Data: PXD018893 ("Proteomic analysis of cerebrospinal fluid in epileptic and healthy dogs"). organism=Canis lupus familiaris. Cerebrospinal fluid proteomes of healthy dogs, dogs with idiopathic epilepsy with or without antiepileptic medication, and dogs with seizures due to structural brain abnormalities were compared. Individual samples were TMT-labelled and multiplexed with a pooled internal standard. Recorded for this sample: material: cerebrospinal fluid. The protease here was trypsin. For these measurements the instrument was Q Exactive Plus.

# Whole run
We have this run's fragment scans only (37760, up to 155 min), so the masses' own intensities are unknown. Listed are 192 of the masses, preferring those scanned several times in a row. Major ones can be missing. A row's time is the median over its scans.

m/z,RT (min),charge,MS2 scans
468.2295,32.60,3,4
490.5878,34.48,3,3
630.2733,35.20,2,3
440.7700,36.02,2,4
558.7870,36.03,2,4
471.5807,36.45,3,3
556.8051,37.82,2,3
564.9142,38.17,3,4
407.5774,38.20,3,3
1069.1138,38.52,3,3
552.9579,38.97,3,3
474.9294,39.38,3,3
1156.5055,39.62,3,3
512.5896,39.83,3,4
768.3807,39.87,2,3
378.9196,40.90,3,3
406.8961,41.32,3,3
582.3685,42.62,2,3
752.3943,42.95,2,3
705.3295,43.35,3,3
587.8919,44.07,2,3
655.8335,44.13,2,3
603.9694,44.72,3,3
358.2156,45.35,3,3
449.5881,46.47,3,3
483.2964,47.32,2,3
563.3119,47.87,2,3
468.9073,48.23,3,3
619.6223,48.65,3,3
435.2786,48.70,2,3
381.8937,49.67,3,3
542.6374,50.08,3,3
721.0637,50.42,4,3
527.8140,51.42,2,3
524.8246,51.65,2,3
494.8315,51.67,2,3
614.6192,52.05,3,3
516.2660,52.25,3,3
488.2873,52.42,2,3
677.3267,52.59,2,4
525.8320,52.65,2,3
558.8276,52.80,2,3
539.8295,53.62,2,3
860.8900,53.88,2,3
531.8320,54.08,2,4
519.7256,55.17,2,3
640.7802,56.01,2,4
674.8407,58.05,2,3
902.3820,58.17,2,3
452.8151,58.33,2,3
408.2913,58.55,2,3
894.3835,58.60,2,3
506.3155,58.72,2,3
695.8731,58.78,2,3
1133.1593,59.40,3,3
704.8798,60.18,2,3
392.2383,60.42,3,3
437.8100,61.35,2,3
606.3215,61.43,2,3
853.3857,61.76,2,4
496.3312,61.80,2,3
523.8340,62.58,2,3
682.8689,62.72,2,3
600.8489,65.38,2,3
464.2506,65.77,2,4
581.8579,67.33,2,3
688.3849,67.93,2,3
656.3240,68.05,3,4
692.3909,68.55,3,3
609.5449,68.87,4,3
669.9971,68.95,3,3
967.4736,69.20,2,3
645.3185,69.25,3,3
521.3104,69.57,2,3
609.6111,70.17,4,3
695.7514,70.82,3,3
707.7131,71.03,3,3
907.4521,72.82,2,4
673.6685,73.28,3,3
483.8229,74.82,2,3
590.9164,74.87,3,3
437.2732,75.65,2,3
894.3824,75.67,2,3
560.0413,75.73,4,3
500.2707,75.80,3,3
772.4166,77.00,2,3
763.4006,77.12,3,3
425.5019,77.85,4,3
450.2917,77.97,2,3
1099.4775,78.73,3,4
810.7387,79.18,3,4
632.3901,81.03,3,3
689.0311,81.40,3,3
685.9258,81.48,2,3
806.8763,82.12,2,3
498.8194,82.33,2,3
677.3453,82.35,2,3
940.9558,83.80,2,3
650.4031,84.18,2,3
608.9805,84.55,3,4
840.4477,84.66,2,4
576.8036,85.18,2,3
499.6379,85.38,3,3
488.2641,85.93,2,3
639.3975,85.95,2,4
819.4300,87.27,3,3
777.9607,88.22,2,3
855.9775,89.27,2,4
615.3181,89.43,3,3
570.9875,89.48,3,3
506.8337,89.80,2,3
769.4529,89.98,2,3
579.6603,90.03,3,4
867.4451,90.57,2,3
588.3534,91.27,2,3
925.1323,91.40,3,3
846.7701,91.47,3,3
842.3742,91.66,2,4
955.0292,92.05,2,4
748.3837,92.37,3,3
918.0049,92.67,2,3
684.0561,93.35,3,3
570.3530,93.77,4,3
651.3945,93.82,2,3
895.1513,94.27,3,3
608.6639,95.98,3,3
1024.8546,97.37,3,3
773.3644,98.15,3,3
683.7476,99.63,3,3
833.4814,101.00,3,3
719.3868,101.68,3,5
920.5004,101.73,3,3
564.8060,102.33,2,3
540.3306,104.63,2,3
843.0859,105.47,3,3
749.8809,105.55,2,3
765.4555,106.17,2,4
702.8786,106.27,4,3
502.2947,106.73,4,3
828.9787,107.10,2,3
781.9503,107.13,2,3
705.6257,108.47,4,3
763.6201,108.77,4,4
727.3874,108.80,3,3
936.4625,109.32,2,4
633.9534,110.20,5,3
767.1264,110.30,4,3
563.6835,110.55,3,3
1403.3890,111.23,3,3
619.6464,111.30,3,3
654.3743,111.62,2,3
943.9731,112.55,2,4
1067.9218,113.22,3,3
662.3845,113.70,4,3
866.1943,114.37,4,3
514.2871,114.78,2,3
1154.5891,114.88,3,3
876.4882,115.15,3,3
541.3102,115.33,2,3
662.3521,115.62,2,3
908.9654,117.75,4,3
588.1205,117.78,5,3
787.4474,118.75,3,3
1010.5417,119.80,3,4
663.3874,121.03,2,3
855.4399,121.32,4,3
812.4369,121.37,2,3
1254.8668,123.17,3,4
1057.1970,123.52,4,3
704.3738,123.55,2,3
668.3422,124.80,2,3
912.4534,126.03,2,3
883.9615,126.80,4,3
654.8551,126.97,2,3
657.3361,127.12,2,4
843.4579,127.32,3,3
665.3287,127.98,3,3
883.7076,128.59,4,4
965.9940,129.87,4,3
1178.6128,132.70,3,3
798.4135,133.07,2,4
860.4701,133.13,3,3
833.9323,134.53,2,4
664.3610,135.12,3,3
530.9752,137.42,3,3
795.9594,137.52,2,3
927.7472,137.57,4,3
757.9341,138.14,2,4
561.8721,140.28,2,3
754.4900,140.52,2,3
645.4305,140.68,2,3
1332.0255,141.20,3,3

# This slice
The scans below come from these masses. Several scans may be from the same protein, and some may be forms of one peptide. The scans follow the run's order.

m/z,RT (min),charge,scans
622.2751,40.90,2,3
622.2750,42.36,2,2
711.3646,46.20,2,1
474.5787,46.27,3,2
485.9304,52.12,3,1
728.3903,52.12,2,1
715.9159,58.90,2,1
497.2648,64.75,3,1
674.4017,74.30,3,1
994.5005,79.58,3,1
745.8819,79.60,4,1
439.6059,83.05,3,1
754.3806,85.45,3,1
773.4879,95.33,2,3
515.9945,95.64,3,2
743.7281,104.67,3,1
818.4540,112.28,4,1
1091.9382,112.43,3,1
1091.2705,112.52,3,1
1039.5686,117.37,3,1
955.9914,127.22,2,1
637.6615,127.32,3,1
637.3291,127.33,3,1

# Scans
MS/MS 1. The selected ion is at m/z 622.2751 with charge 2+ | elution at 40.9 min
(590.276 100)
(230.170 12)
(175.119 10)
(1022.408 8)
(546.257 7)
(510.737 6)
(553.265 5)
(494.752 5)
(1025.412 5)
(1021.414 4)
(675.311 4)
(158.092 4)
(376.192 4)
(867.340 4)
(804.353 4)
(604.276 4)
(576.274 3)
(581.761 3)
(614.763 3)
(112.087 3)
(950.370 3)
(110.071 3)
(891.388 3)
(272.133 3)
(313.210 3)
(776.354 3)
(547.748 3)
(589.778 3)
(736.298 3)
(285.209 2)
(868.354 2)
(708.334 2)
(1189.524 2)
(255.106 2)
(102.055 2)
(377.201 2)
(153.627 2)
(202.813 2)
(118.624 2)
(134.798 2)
Peak labels:
y1: 175.119
y3: 376.192
y5: 576.274
y6: 736.298
y7: 867.340
b1: 377.201
b5: 868.354
y1-NH3: 158.092
y2-NH3: 272.133
b3-CH4SO: 604.276
b4-CH4SO: 675.311
b5-CH4SO: 804.353
b6-CH4SO: 891.388
prec-CH4SO 2+: 590.276
immonium E: 102.055
immonium R-NH3: 112.087
cleaved tag: 230.170
Possible peptides:
* (+229.16)-M(+15.99)MC(+57.02)AESNR - probable
From: Complement factor D (CFD, A0A8C0S7R6)

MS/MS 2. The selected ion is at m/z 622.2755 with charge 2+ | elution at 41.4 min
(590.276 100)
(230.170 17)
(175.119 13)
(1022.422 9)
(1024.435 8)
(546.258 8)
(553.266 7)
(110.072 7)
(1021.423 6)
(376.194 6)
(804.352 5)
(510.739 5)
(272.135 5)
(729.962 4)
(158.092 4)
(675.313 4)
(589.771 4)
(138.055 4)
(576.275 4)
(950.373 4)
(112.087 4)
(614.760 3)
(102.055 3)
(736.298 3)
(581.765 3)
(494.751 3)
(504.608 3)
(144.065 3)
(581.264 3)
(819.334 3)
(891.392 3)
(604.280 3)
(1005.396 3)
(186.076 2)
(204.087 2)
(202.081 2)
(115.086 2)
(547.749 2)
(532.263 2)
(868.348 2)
Peak labels:
y1: 175.119
y3: 376.194
y5: 576.275
y6: 736.298
b5: 868.348
y1-NH3: 158.092
y2-NH3: 272.135
b3-CH4SO: 604.280
b4-CH4SO: 675.313
b5-CH4SO: 804.352
b6-CH4SO: 891.392
prec-CH4SO 2+: 590.276
immonium E: 102.055
immonium R-NH3: 112.087
cleaved tag: 230.170
Possible peptides:
* (+229.16)-M(+15.99)MC(+57.02)AESNR - uncertain
* (+229.16)-MM(+15.99)C(+57.02)AESNR - uncertain
The fragments leave the site open.
From: Complement factor D (CFD, A0A8C0S7R6)

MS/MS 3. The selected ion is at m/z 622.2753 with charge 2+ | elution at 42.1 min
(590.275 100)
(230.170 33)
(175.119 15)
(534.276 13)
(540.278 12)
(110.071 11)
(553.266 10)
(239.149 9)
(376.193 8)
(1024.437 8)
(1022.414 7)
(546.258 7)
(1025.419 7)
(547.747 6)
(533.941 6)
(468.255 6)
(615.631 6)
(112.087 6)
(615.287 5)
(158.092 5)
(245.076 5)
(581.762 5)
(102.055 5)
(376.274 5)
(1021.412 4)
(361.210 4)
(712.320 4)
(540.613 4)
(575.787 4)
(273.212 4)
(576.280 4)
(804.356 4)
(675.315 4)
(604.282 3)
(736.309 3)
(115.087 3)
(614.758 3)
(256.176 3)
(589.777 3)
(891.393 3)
The same precursor as scan 1. A modification may sit on another residue here, which would move the fragments between the two sites. Recurring here: scan 1's y1, y3 and y6.
Peak labels:
y1: 175.119
y3: 376.193
y6: 736.309
b1: 361.210
y1-NH3: 158.092
b4-CH4SO: 675.315
b5-CH4SO: 804.356
b6-CH4SO: 891.393
prec-CH4SO 2+: 590.275
immonium E: 102.055
immonium R-NH3: 112.087
cleaved tag: 230.170
Possible peptides:
* (+229.16)-MM(+15.99)C(+57.02)AESNR - probable
From: Complement factor D (CFD, A0A8C0S7R6)

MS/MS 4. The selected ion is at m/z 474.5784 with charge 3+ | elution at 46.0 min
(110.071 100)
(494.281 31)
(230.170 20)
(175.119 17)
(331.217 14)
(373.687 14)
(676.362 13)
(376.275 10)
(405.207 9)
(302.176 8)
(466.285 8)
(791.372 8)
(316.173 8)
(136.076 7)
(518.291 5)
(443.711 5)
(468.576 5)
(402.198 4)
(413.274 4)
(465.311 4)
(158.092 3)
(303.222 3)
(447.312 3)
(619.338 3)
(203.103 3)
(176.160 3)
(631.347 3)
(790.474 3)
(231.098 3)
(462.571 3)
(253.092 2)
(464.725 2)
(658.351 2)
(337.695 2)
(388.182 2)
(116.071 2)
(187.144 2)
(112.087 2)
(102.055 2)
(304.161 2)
Peak labels:
y1: 175.119
y2: 304.161
y3: 405.207
y4: 518.291
y5: 619.338
y6: 676.362
y8 2+: 464.725
b1: 331.217
b2: 494.281
b3 2+: 316.173
b4 2+: 373.687
b5 2+: 402.198
y1-NH3: 158.092
y3-NH3: 388.182
y6-H2O: 658.351
b6-H2O 2+: 443.711
a1: 303.222
a2: 466.285
prec-H2O 3+: 468.576
int(TE-CO): 203.103
int(TE): 231.098
int(HD): 253.092
immonium E: 102.055
immonium H: 110.071
immonium R-NH3: 112.087
immonium Y: 136.076
cleaved tag: 230.170
Possible peptides:
* (+229.16)-TYHDGTITER - secure
From: Complement factor D (CFD, A0A8C0S7R6)

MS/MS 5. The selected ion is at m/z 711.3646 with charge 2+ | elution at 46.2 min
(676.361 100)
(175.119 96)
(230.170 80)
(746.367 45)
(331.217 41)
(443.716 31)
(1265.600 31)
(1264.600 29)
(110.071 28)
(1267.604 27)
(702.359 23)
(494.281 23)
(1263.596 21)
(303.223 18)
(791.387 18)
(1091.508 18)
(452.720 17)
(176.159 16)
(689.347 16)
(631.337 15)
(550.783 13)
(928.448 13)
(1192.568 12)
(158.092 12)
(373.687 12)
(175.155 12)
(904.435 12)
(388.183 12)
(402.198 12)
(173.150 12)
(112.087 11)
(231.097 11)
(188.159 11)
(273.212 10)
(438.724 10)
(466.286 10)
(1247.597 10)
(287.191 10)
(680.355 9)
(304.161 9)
The same neutral mass as scan 4, at another charge and at about the same time. Shared peaks include that scan's b1, b2, b5 2+, y1, y2 and y6.
Peak labels:
y1: 175.119
y2: 304.161
y6: 676.361
y7: 791.387
y8: 928.448
y9: 1091.508
b1: 331.217
b2: 494.281
b3: 631.337
b4: 746.367
b5 2+: 402.198
b6: 904.435
b6 2+: 452.720
b9: 1247.597
y1-NH3: 158.092
y3-NH3: 388.183
b6-H2O 2+: 443.716
b8-H2O 2+: 550.783
a1: 303.223
a2: 466.286
prec-H2O 2+: 702.359
int(TE): 231.097
immonium H: 110.071
immonium R-NH3: 112.087
cleaved tag: 230.170
Possible peptides:
* (+229.16)-TYHDGTITER - secure
From: Complement factor D (CFD, A0A8C0S7R6)

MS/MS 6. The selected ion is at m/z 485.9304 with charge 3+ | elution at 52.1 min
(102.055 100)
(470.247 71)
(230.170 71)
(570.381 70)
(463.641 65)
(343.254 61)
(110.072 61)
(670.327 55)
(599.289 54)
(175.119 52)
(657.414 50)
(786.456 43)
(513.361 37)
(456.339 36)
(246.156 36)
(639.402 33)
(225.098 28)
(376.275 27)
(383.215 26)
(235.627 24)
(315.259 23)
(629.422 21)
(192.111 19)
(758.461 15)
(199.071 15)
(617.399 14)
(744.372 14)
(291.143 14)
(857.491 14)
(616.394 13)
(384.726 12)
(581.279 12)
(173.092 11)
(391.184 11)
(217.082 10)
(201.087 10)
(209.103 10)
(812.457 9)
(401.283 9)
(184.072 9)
Peak labels:
y1: 175.119
y2: 246.156
y3: 383.215
y3 2+: 192.111
y4: 470.247
y4 2+: 235.627
y5: 599.289
y6: 670.327
b1: 343.254
b2: 456.339
b3: 513.361
b4: 570.381
b5: 657.414
b6: 786.456
b7: 857.491
y5-H2O: 581.279
y5-H2O 2+: 291.143
y7-H2O 2+: 391.184
b5-H2O: 639.402
a1: 315.259
a5: 629.422
a6: 758.461
int(EA-CO): 173.092
int(SE-H2O): 199.071
int(EA): 201.087
int(HA): 209.103
int(SE): 217.082
int(SH): 225.098
immonium E: 102.055
immonium H: 110.072
cleaved tag: 230.170
Possible peptides:
* (+229.16)-ILGGSEAESHAR - secure
From: Complement factor D (CFD, A0A8C0S7R6)

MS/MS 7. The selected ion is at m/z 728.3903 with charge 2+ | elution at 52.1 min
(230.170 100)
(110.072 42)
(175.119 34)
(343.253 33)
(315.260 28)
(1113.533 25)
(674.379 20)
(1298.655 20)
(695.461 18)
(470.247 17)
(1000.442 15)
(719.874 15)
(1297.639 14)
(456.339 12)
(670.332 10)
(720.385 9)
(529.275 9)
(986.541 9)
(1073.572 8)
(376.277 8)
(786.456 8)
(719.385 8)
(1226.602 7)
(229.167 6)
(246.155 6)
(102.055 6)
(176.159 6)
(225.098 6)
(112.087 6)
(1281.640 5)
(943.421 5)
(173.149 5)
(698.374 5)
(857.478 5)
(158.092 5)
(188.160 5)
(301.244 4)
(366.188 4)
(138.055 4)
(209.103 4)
Same neutral mass as scan 6, in a different charge state and at about the same time. The peaks in common include scan 6's b1, b2, b6, y1, y2, y4 and y6.
Peak labels:
y1: 175.119
y2: 246.155
y4: 470.247
y6: 670.332
y9: 943.421
y10: 1000.442
y11: 1113.533
b1: 343.253
b2: 456.339
b6: 786.456
b8: 986.541
b9: 1073.572
y1-NH3: 158.092
y3-NH3: 366.188
a1: 315.260
prec-H2O 2+: 719.385
prec-NH3 2+: 719.874
int(HA): 209.103
int(SH): 225.098
immonium E: 102.055
immonium H: 110.072
immonium R-NH3: 112.087
cleaved tag: 230.170
Possible peptides:
* (+229.16)-ILGGSEAESHAR - secure
From: Complement factor D (CFD, A0A8C0S7R6)

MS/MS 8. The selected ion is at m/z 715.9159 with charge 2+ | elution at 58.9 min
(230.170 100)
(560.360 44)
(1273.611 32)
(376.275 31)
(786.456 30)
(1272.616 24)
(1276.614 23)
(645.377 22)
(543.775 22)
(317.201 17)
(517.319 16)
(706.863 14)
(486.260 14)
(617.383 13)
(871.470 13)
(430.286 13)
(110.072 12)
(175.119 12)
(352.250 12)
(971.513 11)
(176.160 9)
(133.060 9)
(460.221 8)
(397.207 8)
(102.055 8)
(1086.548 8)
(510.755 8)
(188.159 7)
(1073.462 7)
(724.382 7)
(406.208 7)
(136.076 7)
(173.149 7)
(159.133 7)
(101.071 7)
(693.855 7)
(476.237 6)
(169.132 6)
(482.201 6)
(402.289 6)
Peak labels:
y1: 376.275
y3: 560.360
y5: 786.456
b1: 317.201
b2: 430.286
b3: 517.319
b4: 645.377
b6: 871.470
a2: 402.289
a4: 617.383
immonium Q: 101.071
immonium E: 102.055
cleaved tag: 230.170
Possible peptides:
* (+229.16)-SLSQPEPSK(+229.16) - secure
From: Complement factor D (CFD, A0A8C0S7R6)

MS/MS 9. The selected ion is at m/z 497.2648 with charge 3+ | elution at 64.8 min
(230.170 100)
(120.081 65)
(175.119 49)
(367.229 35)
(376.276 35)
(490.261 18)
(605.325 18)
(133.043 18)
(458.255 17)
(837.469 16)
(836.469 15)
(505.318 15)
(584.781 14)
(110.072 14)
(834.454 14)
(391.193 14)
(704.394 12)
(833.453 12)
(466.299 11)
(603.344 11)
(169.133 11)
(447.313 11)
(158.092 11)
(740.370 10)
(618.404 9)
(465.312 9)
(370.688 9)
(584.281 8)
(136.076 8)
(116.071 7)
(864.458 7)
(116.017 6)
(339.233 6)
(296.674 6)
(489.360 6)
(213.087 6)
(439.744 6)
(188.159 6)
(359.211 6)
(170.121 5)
Peak labels:
y1: 175.119
y3: 391.193
y4: 490.261
y5: 603.344
y8: 864.458
b1: 367.229
b2: 466.299
b5: 740.370
b5 2+: 370.688
y1-NH3: 158.092
a1: 339.233
immonium H: 110.072
immonium F: 120.081
immonium C(cam): 133.043
cleaved tag: 230.170
Possible peptides:
* (+229.16)-HVC(+57.02)GGFLVSER - secure
From: Complement factor D (CFD, A0A8C0S7R6)

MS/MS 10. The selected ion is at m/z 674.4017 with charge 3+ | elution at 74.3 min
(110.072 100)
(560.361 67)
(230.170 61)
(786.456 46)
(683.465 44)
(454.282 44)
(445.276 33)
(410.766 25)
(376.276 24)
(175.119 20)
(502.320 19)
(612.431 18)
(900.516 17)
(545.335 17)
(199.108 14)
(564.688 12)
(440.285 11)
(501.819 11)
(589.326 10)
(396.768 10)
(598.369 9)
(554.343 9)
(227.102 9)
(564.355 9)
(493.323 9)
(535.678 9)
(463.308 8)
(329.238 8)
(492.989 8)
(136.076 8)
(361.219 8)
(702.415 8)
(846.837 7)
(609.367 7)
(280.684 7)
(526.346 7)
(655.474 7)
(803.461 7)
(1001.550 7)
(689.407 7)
Relative to scan 8, this peptide measures about 590.37 Da heavier. Recurring here: that scan's y1, y3 and y5.
Peak labels:
y1: 376.276
y2: 463.308
y3: 560.361
y3 2+: 280.684
y4: 689.407
y5: 786.456
y7: 1001.550
b1: 329.238
b4: 612.431
b5: 683.465
b6 2+: 410.766
b7 2+: 454.282
b9 2+: 554.343
b7-H2O 2+: 445.276
b8-H2O 2+: 501.819
b9-H2O 2+: 545.335
b10-H2O 2+: 609.367
a5: 655.474
int(PE-CO): 199.108
int(PE): 227.102
immonium H: 110.072
cleaved tag: 230.170
Possible peptides:
* (+229.16)-VLLGAHSLSQPEPSK(+229.16) - probable
From: Complement factor D (CFD, A0A8C0S7R6)

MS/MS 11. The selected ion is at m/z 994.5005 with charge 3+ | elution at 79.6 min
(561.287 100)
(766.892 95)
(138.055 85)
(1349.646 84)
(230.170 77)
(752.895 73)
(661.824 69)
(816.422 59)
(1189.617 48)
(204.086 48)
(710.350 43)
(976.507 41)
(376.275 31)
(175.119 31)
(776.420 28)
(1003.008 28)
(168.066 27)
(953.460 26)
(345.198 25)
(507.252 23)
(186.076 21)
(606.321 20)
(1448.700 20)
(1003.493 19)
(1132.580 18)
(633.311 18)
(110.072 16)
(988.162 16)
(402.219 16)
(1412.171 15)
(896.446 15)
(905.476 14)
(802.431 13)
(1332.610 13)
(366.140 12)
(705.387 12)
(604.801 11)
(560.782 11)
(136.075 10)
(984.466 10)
Peak labels:
y1: 175.119
y5: 507.252
y6: 606.321
y7: 705.387
y8: 776.420
y9: 905.476
y10: 976.507
y12: 1132.580
y13: 1189.617
y14: 1349.646
y15: 1448.700
b1: 345.198
b6 2+: 561.287
b7 2+: 604.801
b8 2+: 633.311
b9 2+: 661.824
b10 2+: 710.350
b11 2+: 766.892
b12 2+: 816.422
b13 2+: 896.446
b15 2+: 953.460
b16 2+: 1003.008
y14-NH3: 1332.610
prec-H2O 3+: 988.162
cleaved tag: 230.170
Possible peptides:
* (+229.16)-DSC(+57.02)K(+229.16)GDSGGPLVC(+57.02)GGVAEAVVTSGSR isolated at M+1 - secure
From: Complement factor D (CFD, A0A8C0S7R6)

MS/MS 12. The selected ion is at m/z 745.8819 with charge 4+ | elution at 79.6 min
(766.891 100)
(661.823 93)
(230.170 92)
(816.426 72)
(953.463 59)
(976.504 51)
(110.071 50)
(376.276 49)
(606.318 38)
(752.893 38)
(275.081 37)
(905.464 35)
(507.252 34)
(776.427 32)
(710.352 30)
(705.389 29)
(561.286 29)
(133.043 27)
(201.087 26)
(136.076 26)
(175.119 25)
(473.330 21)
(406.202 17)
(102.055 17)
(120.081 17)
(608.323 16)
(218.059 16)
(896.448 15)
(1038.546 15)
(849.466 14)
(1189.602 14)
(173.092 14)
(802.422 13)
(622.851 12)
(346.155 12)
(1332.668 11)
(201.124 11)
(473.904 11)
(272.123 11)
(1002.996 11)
Peak labels:
y1: 175.119
y4: 406.202
y5: 507.252
y6: 606.318
y7: 705.389
y8: 776.427
y9: 905.464
y10: 976.504
b6 2+: 561.286
b9 2+: 661.823
b10 2+: 710.352
b11 2+: 766.891
b12 2+: 816.426
b13 2+: 896.448
b15 2+: 953.463
b16 2+: 1002.996
int(AE-CO): 173.092
int(AE): 201.087
int(VT): 201.124
int(C(+57.02)G): 218.059
int(AEA): 272.123
int(C(+57.02)GG): 275.081
immonium E: 102.055
immonium C(cam): 133.043
cleaved tag: 230.170
Possible peptides:
* (+229.16)-DSC(+57.02)K(+229.16)GDSGGPLVC(+57.02)GGVAEAVVTSGSR - probable
From: Complement factor D (CFD, A0A8C0S7R6)

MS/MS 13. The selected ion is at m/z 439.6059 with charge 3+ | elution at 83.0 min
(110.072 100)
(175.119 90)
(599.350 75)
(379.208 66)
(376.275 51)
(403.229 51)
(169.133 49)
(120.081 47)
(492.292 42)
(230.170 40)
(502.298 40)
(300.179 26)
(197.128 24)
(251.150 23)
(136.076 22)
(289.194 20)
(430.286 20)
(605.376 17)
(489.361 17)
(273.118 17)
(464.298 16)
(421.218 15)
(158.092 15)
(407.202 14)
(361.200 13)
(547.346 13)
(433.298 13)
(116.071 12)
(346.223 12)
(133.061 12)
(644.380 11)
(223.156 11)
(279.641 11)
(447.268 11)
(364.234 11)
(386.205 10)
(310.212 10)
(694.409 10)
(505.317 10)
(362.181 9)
Peak labels:
y1: 175.119
y3: 403.229
y4: 502.298
y5: 599.350
y5 2+: 300.179
b3: 379.208
b4: 492.292
b5: 605.376
y1-NH3: 158.092
y2-NH3: 273.118
y3-NH3: 386.205
b3-H2O: 361.200
b3-NH3: 362.181
a4: 464.298
int(PV-CO): 169.133
int(PV): 197.128
int(HL-CO): 223.156
int(HL): 251.150
int(LPV): 310.212
int(HLI): 364.234
immonium H: 110.072
Possible peptides:
* LQHLILPVLDR - secure
From: Complement factor D (CFD, A0A8C0S7R6)

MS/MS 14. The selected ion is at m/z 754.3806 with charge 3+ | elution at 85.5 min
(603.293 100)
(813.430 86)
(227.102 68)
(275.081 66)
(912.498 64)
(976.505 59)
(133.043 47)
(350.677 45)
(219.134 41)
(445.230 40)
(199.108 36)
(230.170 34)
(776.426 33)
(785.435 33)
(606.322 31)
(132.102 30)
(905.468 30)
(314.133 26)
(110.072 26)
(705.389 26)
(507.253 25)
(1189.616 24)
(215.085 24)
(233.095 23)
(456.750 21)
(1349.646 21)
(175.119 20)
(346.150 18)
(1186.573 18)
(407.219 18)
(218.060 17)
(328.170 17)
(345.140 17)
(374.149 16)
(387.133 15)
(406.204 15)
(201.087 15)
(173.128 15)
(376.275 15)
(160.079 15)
Compared with scan 12, the neutral mass is about 719.38 Da lighter. Recurring here: scan 12's y1, y4, y5, y6, y7, y8, y9 and y10.
Peak labels:
y1: 175.119
y4: 406.204
y5: 507.253
y6: 606.322
y7: 705.389
y8: 776.426
y9: 905.468
y10: 976.505
y13: 1189.616
y14: 1349.646
b5: 603.293
b7: 813.430
b8: 912.498
b11: 1186.573
a7: 785.435
int(AE): 201.087
int(C(+57.02)G): 218.060
int(C(+57.02)GG): 275.081
int(VC(+57.02)GG): 374.149
immonium C(cam): 133.043
cleaved tag: 230.170
Possible peptides:
* (+229.16)-GDSGGPLVC(+57.02)GGVAEAVVTSGSR - probable
From: Complement factor D (CFD, A0A8C0S7R6)

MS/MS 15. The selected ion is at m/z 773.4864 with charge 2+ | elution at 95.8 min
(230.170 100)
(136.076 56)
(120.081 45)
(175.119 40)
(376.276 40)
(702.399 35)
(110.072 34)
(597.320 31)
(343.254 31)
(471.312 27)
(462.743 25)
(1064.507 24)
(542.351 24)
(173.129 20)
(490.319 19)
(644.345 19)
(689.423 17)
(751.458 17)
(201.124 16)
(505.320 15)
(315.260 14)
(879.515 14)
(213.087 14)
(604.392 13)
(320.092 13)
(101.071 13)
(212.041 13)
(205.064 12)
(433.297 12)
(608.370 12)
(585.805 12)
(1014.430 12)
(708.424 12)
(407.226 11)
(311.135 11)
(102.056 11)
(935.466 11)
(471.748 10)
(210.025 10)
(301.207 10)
Peak labels:
y1: 175.119
b1: 343.254
b2: 471.312
b3: 608.370
a1: 315.260
immonium Q: 101.071
immonium H: 110.072
cleaved tag: 230.170
Possible peptides:
* (+229.16)-LQHLILPVLDR - probable
From: Complement factor D (CFD, A0A8C0S7R6)

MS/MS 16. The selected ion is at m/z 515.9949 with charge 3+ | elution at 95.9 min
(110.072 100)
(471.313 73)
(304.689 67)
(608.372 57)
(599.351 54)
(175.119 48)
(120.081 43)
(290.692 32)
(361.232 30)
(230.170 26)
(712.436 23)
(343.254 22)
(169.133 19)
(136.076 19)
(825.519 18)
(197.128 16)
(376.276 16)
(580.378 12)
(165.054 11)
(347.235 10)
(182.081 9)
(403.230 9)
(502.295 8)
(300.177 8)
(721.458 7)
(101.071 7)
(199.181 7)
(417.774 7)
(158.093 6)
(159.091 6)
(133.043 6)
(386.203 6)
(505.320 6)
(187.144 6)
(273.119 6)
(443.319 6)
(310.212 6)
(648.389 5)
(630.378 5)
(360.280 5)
Same neutral mass as scan 15, at another charge and at about the same time. The peaks in common include that scan's b1, b2, b3 and y1.
Peak labels:
y1: 175.119
y3: 403.230
y4: 502.295
y5: 599.351
y5 2+: 300.177
y6: 712.436
y7: 825.519
b1: 343.254
b2: 471.313
b3: 608.372
b3 2+: 304.689
b4: 721.458
b4 2+: 361.232
b5 2+: 417.774
y1-NH3: 158.093
y2-NH3: 273.119
y3-NH3: 386.203
a2: 443.319
a3: 580.378
int(PV-CO): 169.133
int(PV): 197.128
int(LPV): 310.212
immonium Q: 101.071
immonium H: 110.072
cleaved tag: 230.170
Possible peptides:
* (+229.16)-LQHLILPVLDR - secure
From: Complement factor D (CFD, A0A8C0S7R6)

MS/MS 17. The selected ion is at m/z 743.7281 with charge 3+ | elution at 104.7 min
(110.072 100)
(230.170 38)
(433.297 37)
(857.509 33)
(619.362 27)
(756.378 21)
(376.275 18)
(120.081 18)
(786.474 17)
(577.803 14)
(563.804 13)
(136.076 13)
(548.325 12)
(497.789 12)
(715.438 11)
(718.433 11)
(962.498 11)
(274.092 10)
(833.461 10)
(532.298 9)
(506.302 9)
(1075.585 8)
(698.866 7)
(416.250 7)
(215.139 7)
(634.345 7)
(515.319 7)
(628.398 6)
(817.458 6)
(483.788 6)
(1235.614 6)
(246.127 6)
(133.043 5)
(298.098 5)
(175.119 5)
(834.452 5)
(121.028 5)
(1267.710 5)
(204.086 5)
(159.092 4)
Peak labels:
y1: 376.275
y2: 433.297
y3: 548.325
y4: 619.362
y5: 718.433
y6: 833.461
y7: 962.498
y8: 1075.585
y9: 1235.614
b1: 416.250
b2: 515.319
b3: 628.398
b4: 715.438
b5: 786.474
b6: 857.509
b7 2+: 497.789
b8 2+: 577.803
b9 2+: 634.345
b10 2+: 698.866
b11 2+: 756.378
int(HC(+57.02)): 298.098
immonium H: 110.072
immonium C(cam): 133.043
immonium W: 159.092
cleaved tag: 230.170
Possible peptides:
* (+229.16)-WVLSAAHC(+57.02)LEDVADGK(+229.16) - secure
From: Complement factor D (CFD, A0A8C0S7R6)

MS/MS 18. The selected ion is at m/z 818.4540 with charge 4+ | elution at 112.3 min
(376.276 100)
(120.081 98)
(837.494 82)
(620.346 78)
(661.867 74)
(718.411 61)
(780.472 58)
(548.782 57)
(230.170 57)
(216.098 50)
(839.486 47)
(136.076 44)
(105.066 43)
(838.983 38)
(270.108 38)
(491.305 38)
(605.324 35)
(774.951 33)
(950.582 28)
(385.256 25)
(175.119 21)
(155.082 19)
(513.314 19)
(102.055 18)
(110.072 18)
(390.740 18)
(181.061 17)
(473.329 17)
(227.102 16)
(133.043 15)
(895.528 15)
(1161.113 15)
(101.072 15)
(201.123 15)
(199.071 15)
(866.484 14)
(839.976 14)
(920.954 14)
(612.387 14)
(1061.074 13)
Peak labels:
y1: 175.119
y3: 385.256
y4: 513.314
y5: 612.387
y7: 780.472
y7 2+: 390.740
y8: 837.494
y9: 950.582
b7 2+: 548.782
b8 2+: 605.324
b9 2+: 661.867
b10 2+: 718.411
b11 2+: 774.951
b12 2+: 838.983
b13 2+: 895.528
b16 2+: 1061.074
b18 2+: 1161.113
int(GP): 155.082
int(LS): 201.123
immonium Q: 101.072
immonium E: 102.055
immonium H: 110.072
cleaved tag: 230.170
b12 2+ iso1: 839.486
Possible peptides:
* (+229.16)-RDTIEHDLLLLQLSEDAELGPAVQPLR - secure
From: Complement factor D (CFD, A0A8C0S7R6)

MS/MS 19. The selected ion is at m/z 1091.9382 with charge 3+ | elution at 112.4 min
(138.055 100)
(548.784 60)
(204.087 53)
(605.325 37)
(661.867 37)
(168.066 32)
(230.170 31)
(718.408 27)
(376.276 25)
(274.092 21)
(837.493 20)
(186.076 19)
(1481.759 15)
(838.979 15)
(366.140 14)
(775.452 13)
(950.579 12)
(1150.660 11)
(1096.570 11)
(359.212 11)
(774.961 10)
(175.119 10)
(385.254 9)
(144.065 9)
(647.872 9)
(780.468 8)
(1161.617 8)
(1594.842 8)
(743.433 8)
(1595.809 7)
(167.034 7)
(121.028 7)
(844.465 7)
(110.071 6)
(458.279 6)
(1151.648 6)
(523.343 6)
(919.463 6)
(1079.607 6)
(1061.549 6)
Peak labels:
y1: 175.119
y3: 385.254
y7: 780.468
y8: 837.493
y9: 950.579
y11: 1150.660
y14: 1481.759
y15: 1594.842
b5: 844.465
b7: 1096.570
b7 2+: 548.784
b8 2+: 605.325
b9 2+: 661.867
b10 2+: 718.408
b12 2+: 838.979
immonium H: 110.071
cleaved tag: 230.170
Possible peptides:
* (+229.16)-RDTIEHDLLLLQLSEDAELGPAVQPLR isolated at M+3 - secure
From: Complement factor D (CFD, A0A8C0S7R6)

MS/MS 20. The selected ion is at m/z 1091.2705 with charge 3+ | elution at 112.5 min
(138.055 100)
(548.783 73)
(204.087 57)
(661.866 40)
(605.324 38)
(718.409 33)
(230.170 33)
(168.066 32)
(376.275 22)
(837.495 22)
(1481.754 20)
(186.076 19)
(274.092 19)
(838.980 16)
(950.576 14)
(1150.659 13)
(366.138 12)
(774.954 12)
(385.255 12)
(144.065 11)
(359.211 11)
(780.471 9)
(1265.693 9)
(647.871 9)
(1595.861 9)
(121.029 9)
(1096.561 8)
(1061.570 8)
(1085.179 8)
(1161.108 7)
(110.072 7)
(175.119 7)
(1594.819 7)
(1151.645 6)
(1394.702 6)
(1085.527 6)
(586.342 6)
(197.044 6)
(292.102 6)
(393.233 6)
Peak labels:
y1: 175.119
y3: 385.255
y7: 780.471
y8: 837.495
y9: 950.576
y11: 1150.659
y12: 1265.693
y14: 1481.754
b7: 1096.561
b7 2+: 548.783
b8 2+: 605.324
b9 2+: 661.866
b10 2+: 718.409
b11 2+: 774.954
b12 2+: 838.980
b18 2+: 1161.108
immonium H: 110.072
cleaved tag: 230.170
Possible peptides:
* (+229.16)-RDTIEHDLLLLQLSEDAELGPAVQPLR isolated at M+1 - secure
From: Complement factor D (CFD, A0A8C0S7R6)

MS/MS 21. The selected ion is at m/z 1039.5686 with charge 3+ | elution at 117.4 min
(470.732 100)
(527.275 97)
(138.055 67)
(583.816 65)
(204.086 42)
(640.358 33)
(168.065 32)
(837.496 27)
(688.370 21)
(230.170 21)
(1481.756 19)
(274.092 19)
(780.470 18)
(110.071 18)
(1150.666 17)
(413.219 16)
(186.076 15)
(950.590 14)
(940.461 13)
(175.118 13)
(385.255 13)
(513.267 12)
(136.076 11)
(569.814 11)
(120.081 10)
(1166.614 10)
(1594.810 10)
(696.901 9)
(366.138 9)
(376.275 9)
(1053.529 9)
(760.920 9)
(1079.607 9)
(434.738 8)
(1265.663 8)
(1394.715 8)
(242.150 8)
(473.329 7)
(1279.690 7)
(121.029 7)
Peak labels:
y1: 175.118
y3: 385.255
y7: 780.470
y8: 837.496
y9: 950.590
y10: 1079.607
y11: 1150.666
y12: 1265.663
y13: 1394.715
y14: 1481.756
b4: 688.370
b5 2+: 413.219
b6: 940.461
b6 2+: 470.732
b7: 1053.529
b7 2+: 527.275
b8: 1166.614
b8 2+: 583.816
b9: 1279.690
b9 2+: 640.358
b10 2+: 696.901
b11 2+: 760.920
int(LQ): 242.150
immonium H: 110.071
cleaved tag: 230.170
Possible peptides:
* (+229.16)-DTIEHDLLLLQLSEDAELGPAVQPLR isolated at M+2 - secure
From: Complement factor D (CFD, A0A8C0S7R6)

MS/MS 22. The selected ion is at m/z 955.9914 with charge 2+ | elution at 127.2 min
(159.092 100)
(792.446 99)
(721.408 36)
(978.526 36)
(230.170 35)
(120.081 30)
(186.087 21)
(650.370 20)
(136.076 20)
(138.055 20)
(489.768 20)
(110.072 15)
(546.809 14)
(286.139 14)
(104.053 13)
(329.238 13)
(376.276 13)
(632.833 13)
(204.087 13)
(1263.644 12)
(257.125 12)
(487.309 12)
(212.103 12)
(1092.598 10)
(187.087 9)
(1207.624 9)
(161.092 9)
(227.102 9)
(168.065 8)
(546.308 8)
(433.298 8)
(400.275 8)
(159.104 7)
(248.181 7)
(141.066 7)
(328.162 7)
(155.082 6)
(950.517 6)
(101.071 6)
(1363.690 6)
Peak labels:
y2: 161.092
b1: 329.238
b2: 400.275
b3: 487.309
b4: 650.370
b5: 721.408
b6: 792.446
b7: 978.526
b10: 1263.644
int(AGG): 186.087
int(AGGA): 257.125
int(IDG): 286.139
immonium M: 104.053
immonium Y: 136.076
immonium W: 159.092
cleaved tag: 230.170
Possible peptides:
* (+229.16)-VASYAAWIDGVMAGGAAA isolated at M+1 - secure
From: Complement factor D (CFD, A0A8C0S7R6)

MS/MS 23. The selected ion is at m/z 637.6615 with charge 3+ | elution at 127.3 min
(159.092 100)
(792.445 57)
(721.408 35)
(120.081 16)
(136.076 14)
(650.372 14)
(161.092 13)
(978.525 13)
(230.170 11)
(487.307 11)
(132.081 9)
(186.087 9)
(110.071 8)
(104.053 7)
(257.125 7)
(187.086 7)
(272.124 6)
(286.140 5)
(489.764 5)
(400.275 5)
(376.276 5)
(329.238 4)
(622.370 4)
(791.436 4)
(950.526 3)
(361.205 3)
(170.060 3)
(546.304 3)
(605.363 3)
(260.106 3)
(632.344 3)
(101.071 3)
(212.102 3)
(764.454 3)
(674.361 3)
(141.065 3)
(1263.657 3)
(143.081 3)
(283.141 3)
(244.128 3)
Peak labels:
y2: 161.092
b1: 329.238
b2: 400.275
b3: 487.307
b4: 650.372
b5: 721.408
b6: 792.445
b7: 978.525
b10: 1263.657
y2-H2O: 143.081
a6: 764.454
a7: 950.526
int(AGG): 186.087
int(AGGA): 257.125
int(MAG): 260.106
int(DGV): 272.124
int(IDG): 286.140
immonium M: 104.053
immonium Y: 136.076
immonium W: 159.092
cleaved tag: 230.170
Possible peptides:
* (+229.16)-VASYAAWIDGVMAGGAAA isolated at M+1 - secure
From: Complement factor D (CFD, A0A8C0S7R6)

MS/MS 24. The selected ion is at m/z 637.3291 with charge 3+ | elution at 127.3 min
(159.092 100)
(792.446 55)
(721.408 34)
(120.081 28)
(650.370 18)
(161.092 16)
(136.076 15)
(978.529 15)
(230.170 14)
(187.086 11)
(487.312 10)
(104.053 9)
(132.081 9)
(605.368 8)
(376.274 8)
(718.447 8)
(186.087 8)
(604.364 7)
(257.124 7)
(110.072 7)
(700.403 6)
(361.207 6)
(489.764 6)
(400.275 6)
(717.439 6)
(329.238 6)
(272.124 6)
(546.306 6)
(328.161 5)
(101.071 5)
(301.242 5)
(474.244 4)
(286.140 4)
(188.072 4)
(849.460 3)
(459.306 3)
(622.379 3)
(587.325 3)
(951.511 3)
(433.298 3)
Peak labels:
y2: 161.092
b1: 329.238
b2: 400.275
b3: 487.312
b4: 650.370
b5: 721.408
b6: 792.446
b7: 978.529
a1: 301.242
a4: 622.379
int(AGG): 186.087
int(AGGA): 257.124
int(DGV): 272.124
int(IDG): 286.140
immonium M: 104.053
immonium Y: 136.076
immonium W: 159.092
cleaved tag: 230.170
Possible peptides:
* (+229.16)-VASYAAWIDGVMAGGAAA - probable
From: Complement factor D (CFD, A0A8C0S7R6)

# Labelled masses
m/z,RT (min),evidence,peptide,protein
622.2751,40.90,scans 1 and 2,(+229.16)-M(+15.99)MC(+57.02)AESNR,CFD
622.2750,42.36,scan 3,(+229.16)-MM(+15.99)C(+57.02)AESNR,CFD
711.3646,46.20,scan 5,(+229.16)-TYHDGTITER,CFD
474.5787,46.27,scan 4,(+229.16)-TYHDGTITER,CFD
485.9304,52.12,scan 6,(+229.16)-ILGGSEAESHAR,CFD
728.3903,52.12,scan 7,(+229.16)-ILGGSEAESHAR,CFD
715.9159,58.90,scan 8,(+229.16)-SLSQPEPSK(+229.16),CFD
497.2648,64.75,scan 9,(+229.16)-HVC(+57.02)GGFLVSER,CFD
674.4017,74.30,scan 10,(+229.16)-VLLGAHSLSQPEPSK(+229.16),CFD
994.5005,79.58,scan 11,(+229.16)-DSC(+57.02)K(+229.16)GDSGGPLVC(+57.02)GGVAEAVVTSGSR isolated at M+1,CFD
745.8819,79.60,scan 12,(+229.16)-DSC(+57.02)K(+229.16)GDSGGPLVC(+57.02)GGVAEAVVTSGSR,CFD
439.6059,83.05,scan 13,LQHLILPVLDR,CFD
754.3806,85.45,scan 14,(+229.16)-GDSGGPLVC(+57.02)GGVAEAVVTSGSR,CFD
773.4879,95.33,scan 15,(+229.16)-LQHLILPVLDR,CFD
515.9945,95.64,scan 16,(+229.16)-LQHLILPVLDR,CFD
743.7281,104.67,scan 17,(+229.16)-WVLSAAHC(+57.02)LEDVADGK(+229.16),CFD
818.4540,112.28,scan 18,(+229.16)-RDTIEHDLLLLQLSEDAELGPAVQPLR,CFD
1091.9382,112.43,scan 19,(+229.16)-RDTIEHDLLLLQLSEDAELGPAVQPLR isolated at M+3,CFD
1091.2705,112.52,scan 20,(+229.16)-RDTIEHDLLLLQLSEDAELGPAVQPLR isolated at M+1,CFD
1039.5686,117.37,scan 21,(+229.16)-DTIEHDLLLLQLSEDAELGPAVQPLR isolated at M+2,CFD
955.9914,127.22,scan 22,(+229.16)-VASYAAWIDGVMAGGAAA isolated at M+1,CFD
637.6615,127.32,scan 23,(+229.16)-VASYAAWIDGVMAGGAAA isolated at M+1,CFD
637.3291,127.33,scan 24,(+229.16)-VASYAAWIDGVMAGGAAA,CFD

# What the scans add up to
- Scans 1, 2, 3, 4, 5, 6, 7, 8, 9, 10, 11, 12, 13, 14, 15, 16, 17, 18, 19, 20, 21, 22, 23 and 24: 13 peptides of Complement factor D (CFD, A0A8C0S7R6). These scans cover residues 188-199, 211-237, 240-254, 270-296, 328-338, 345-362, 364-389 and 403-420 of its 420 residues.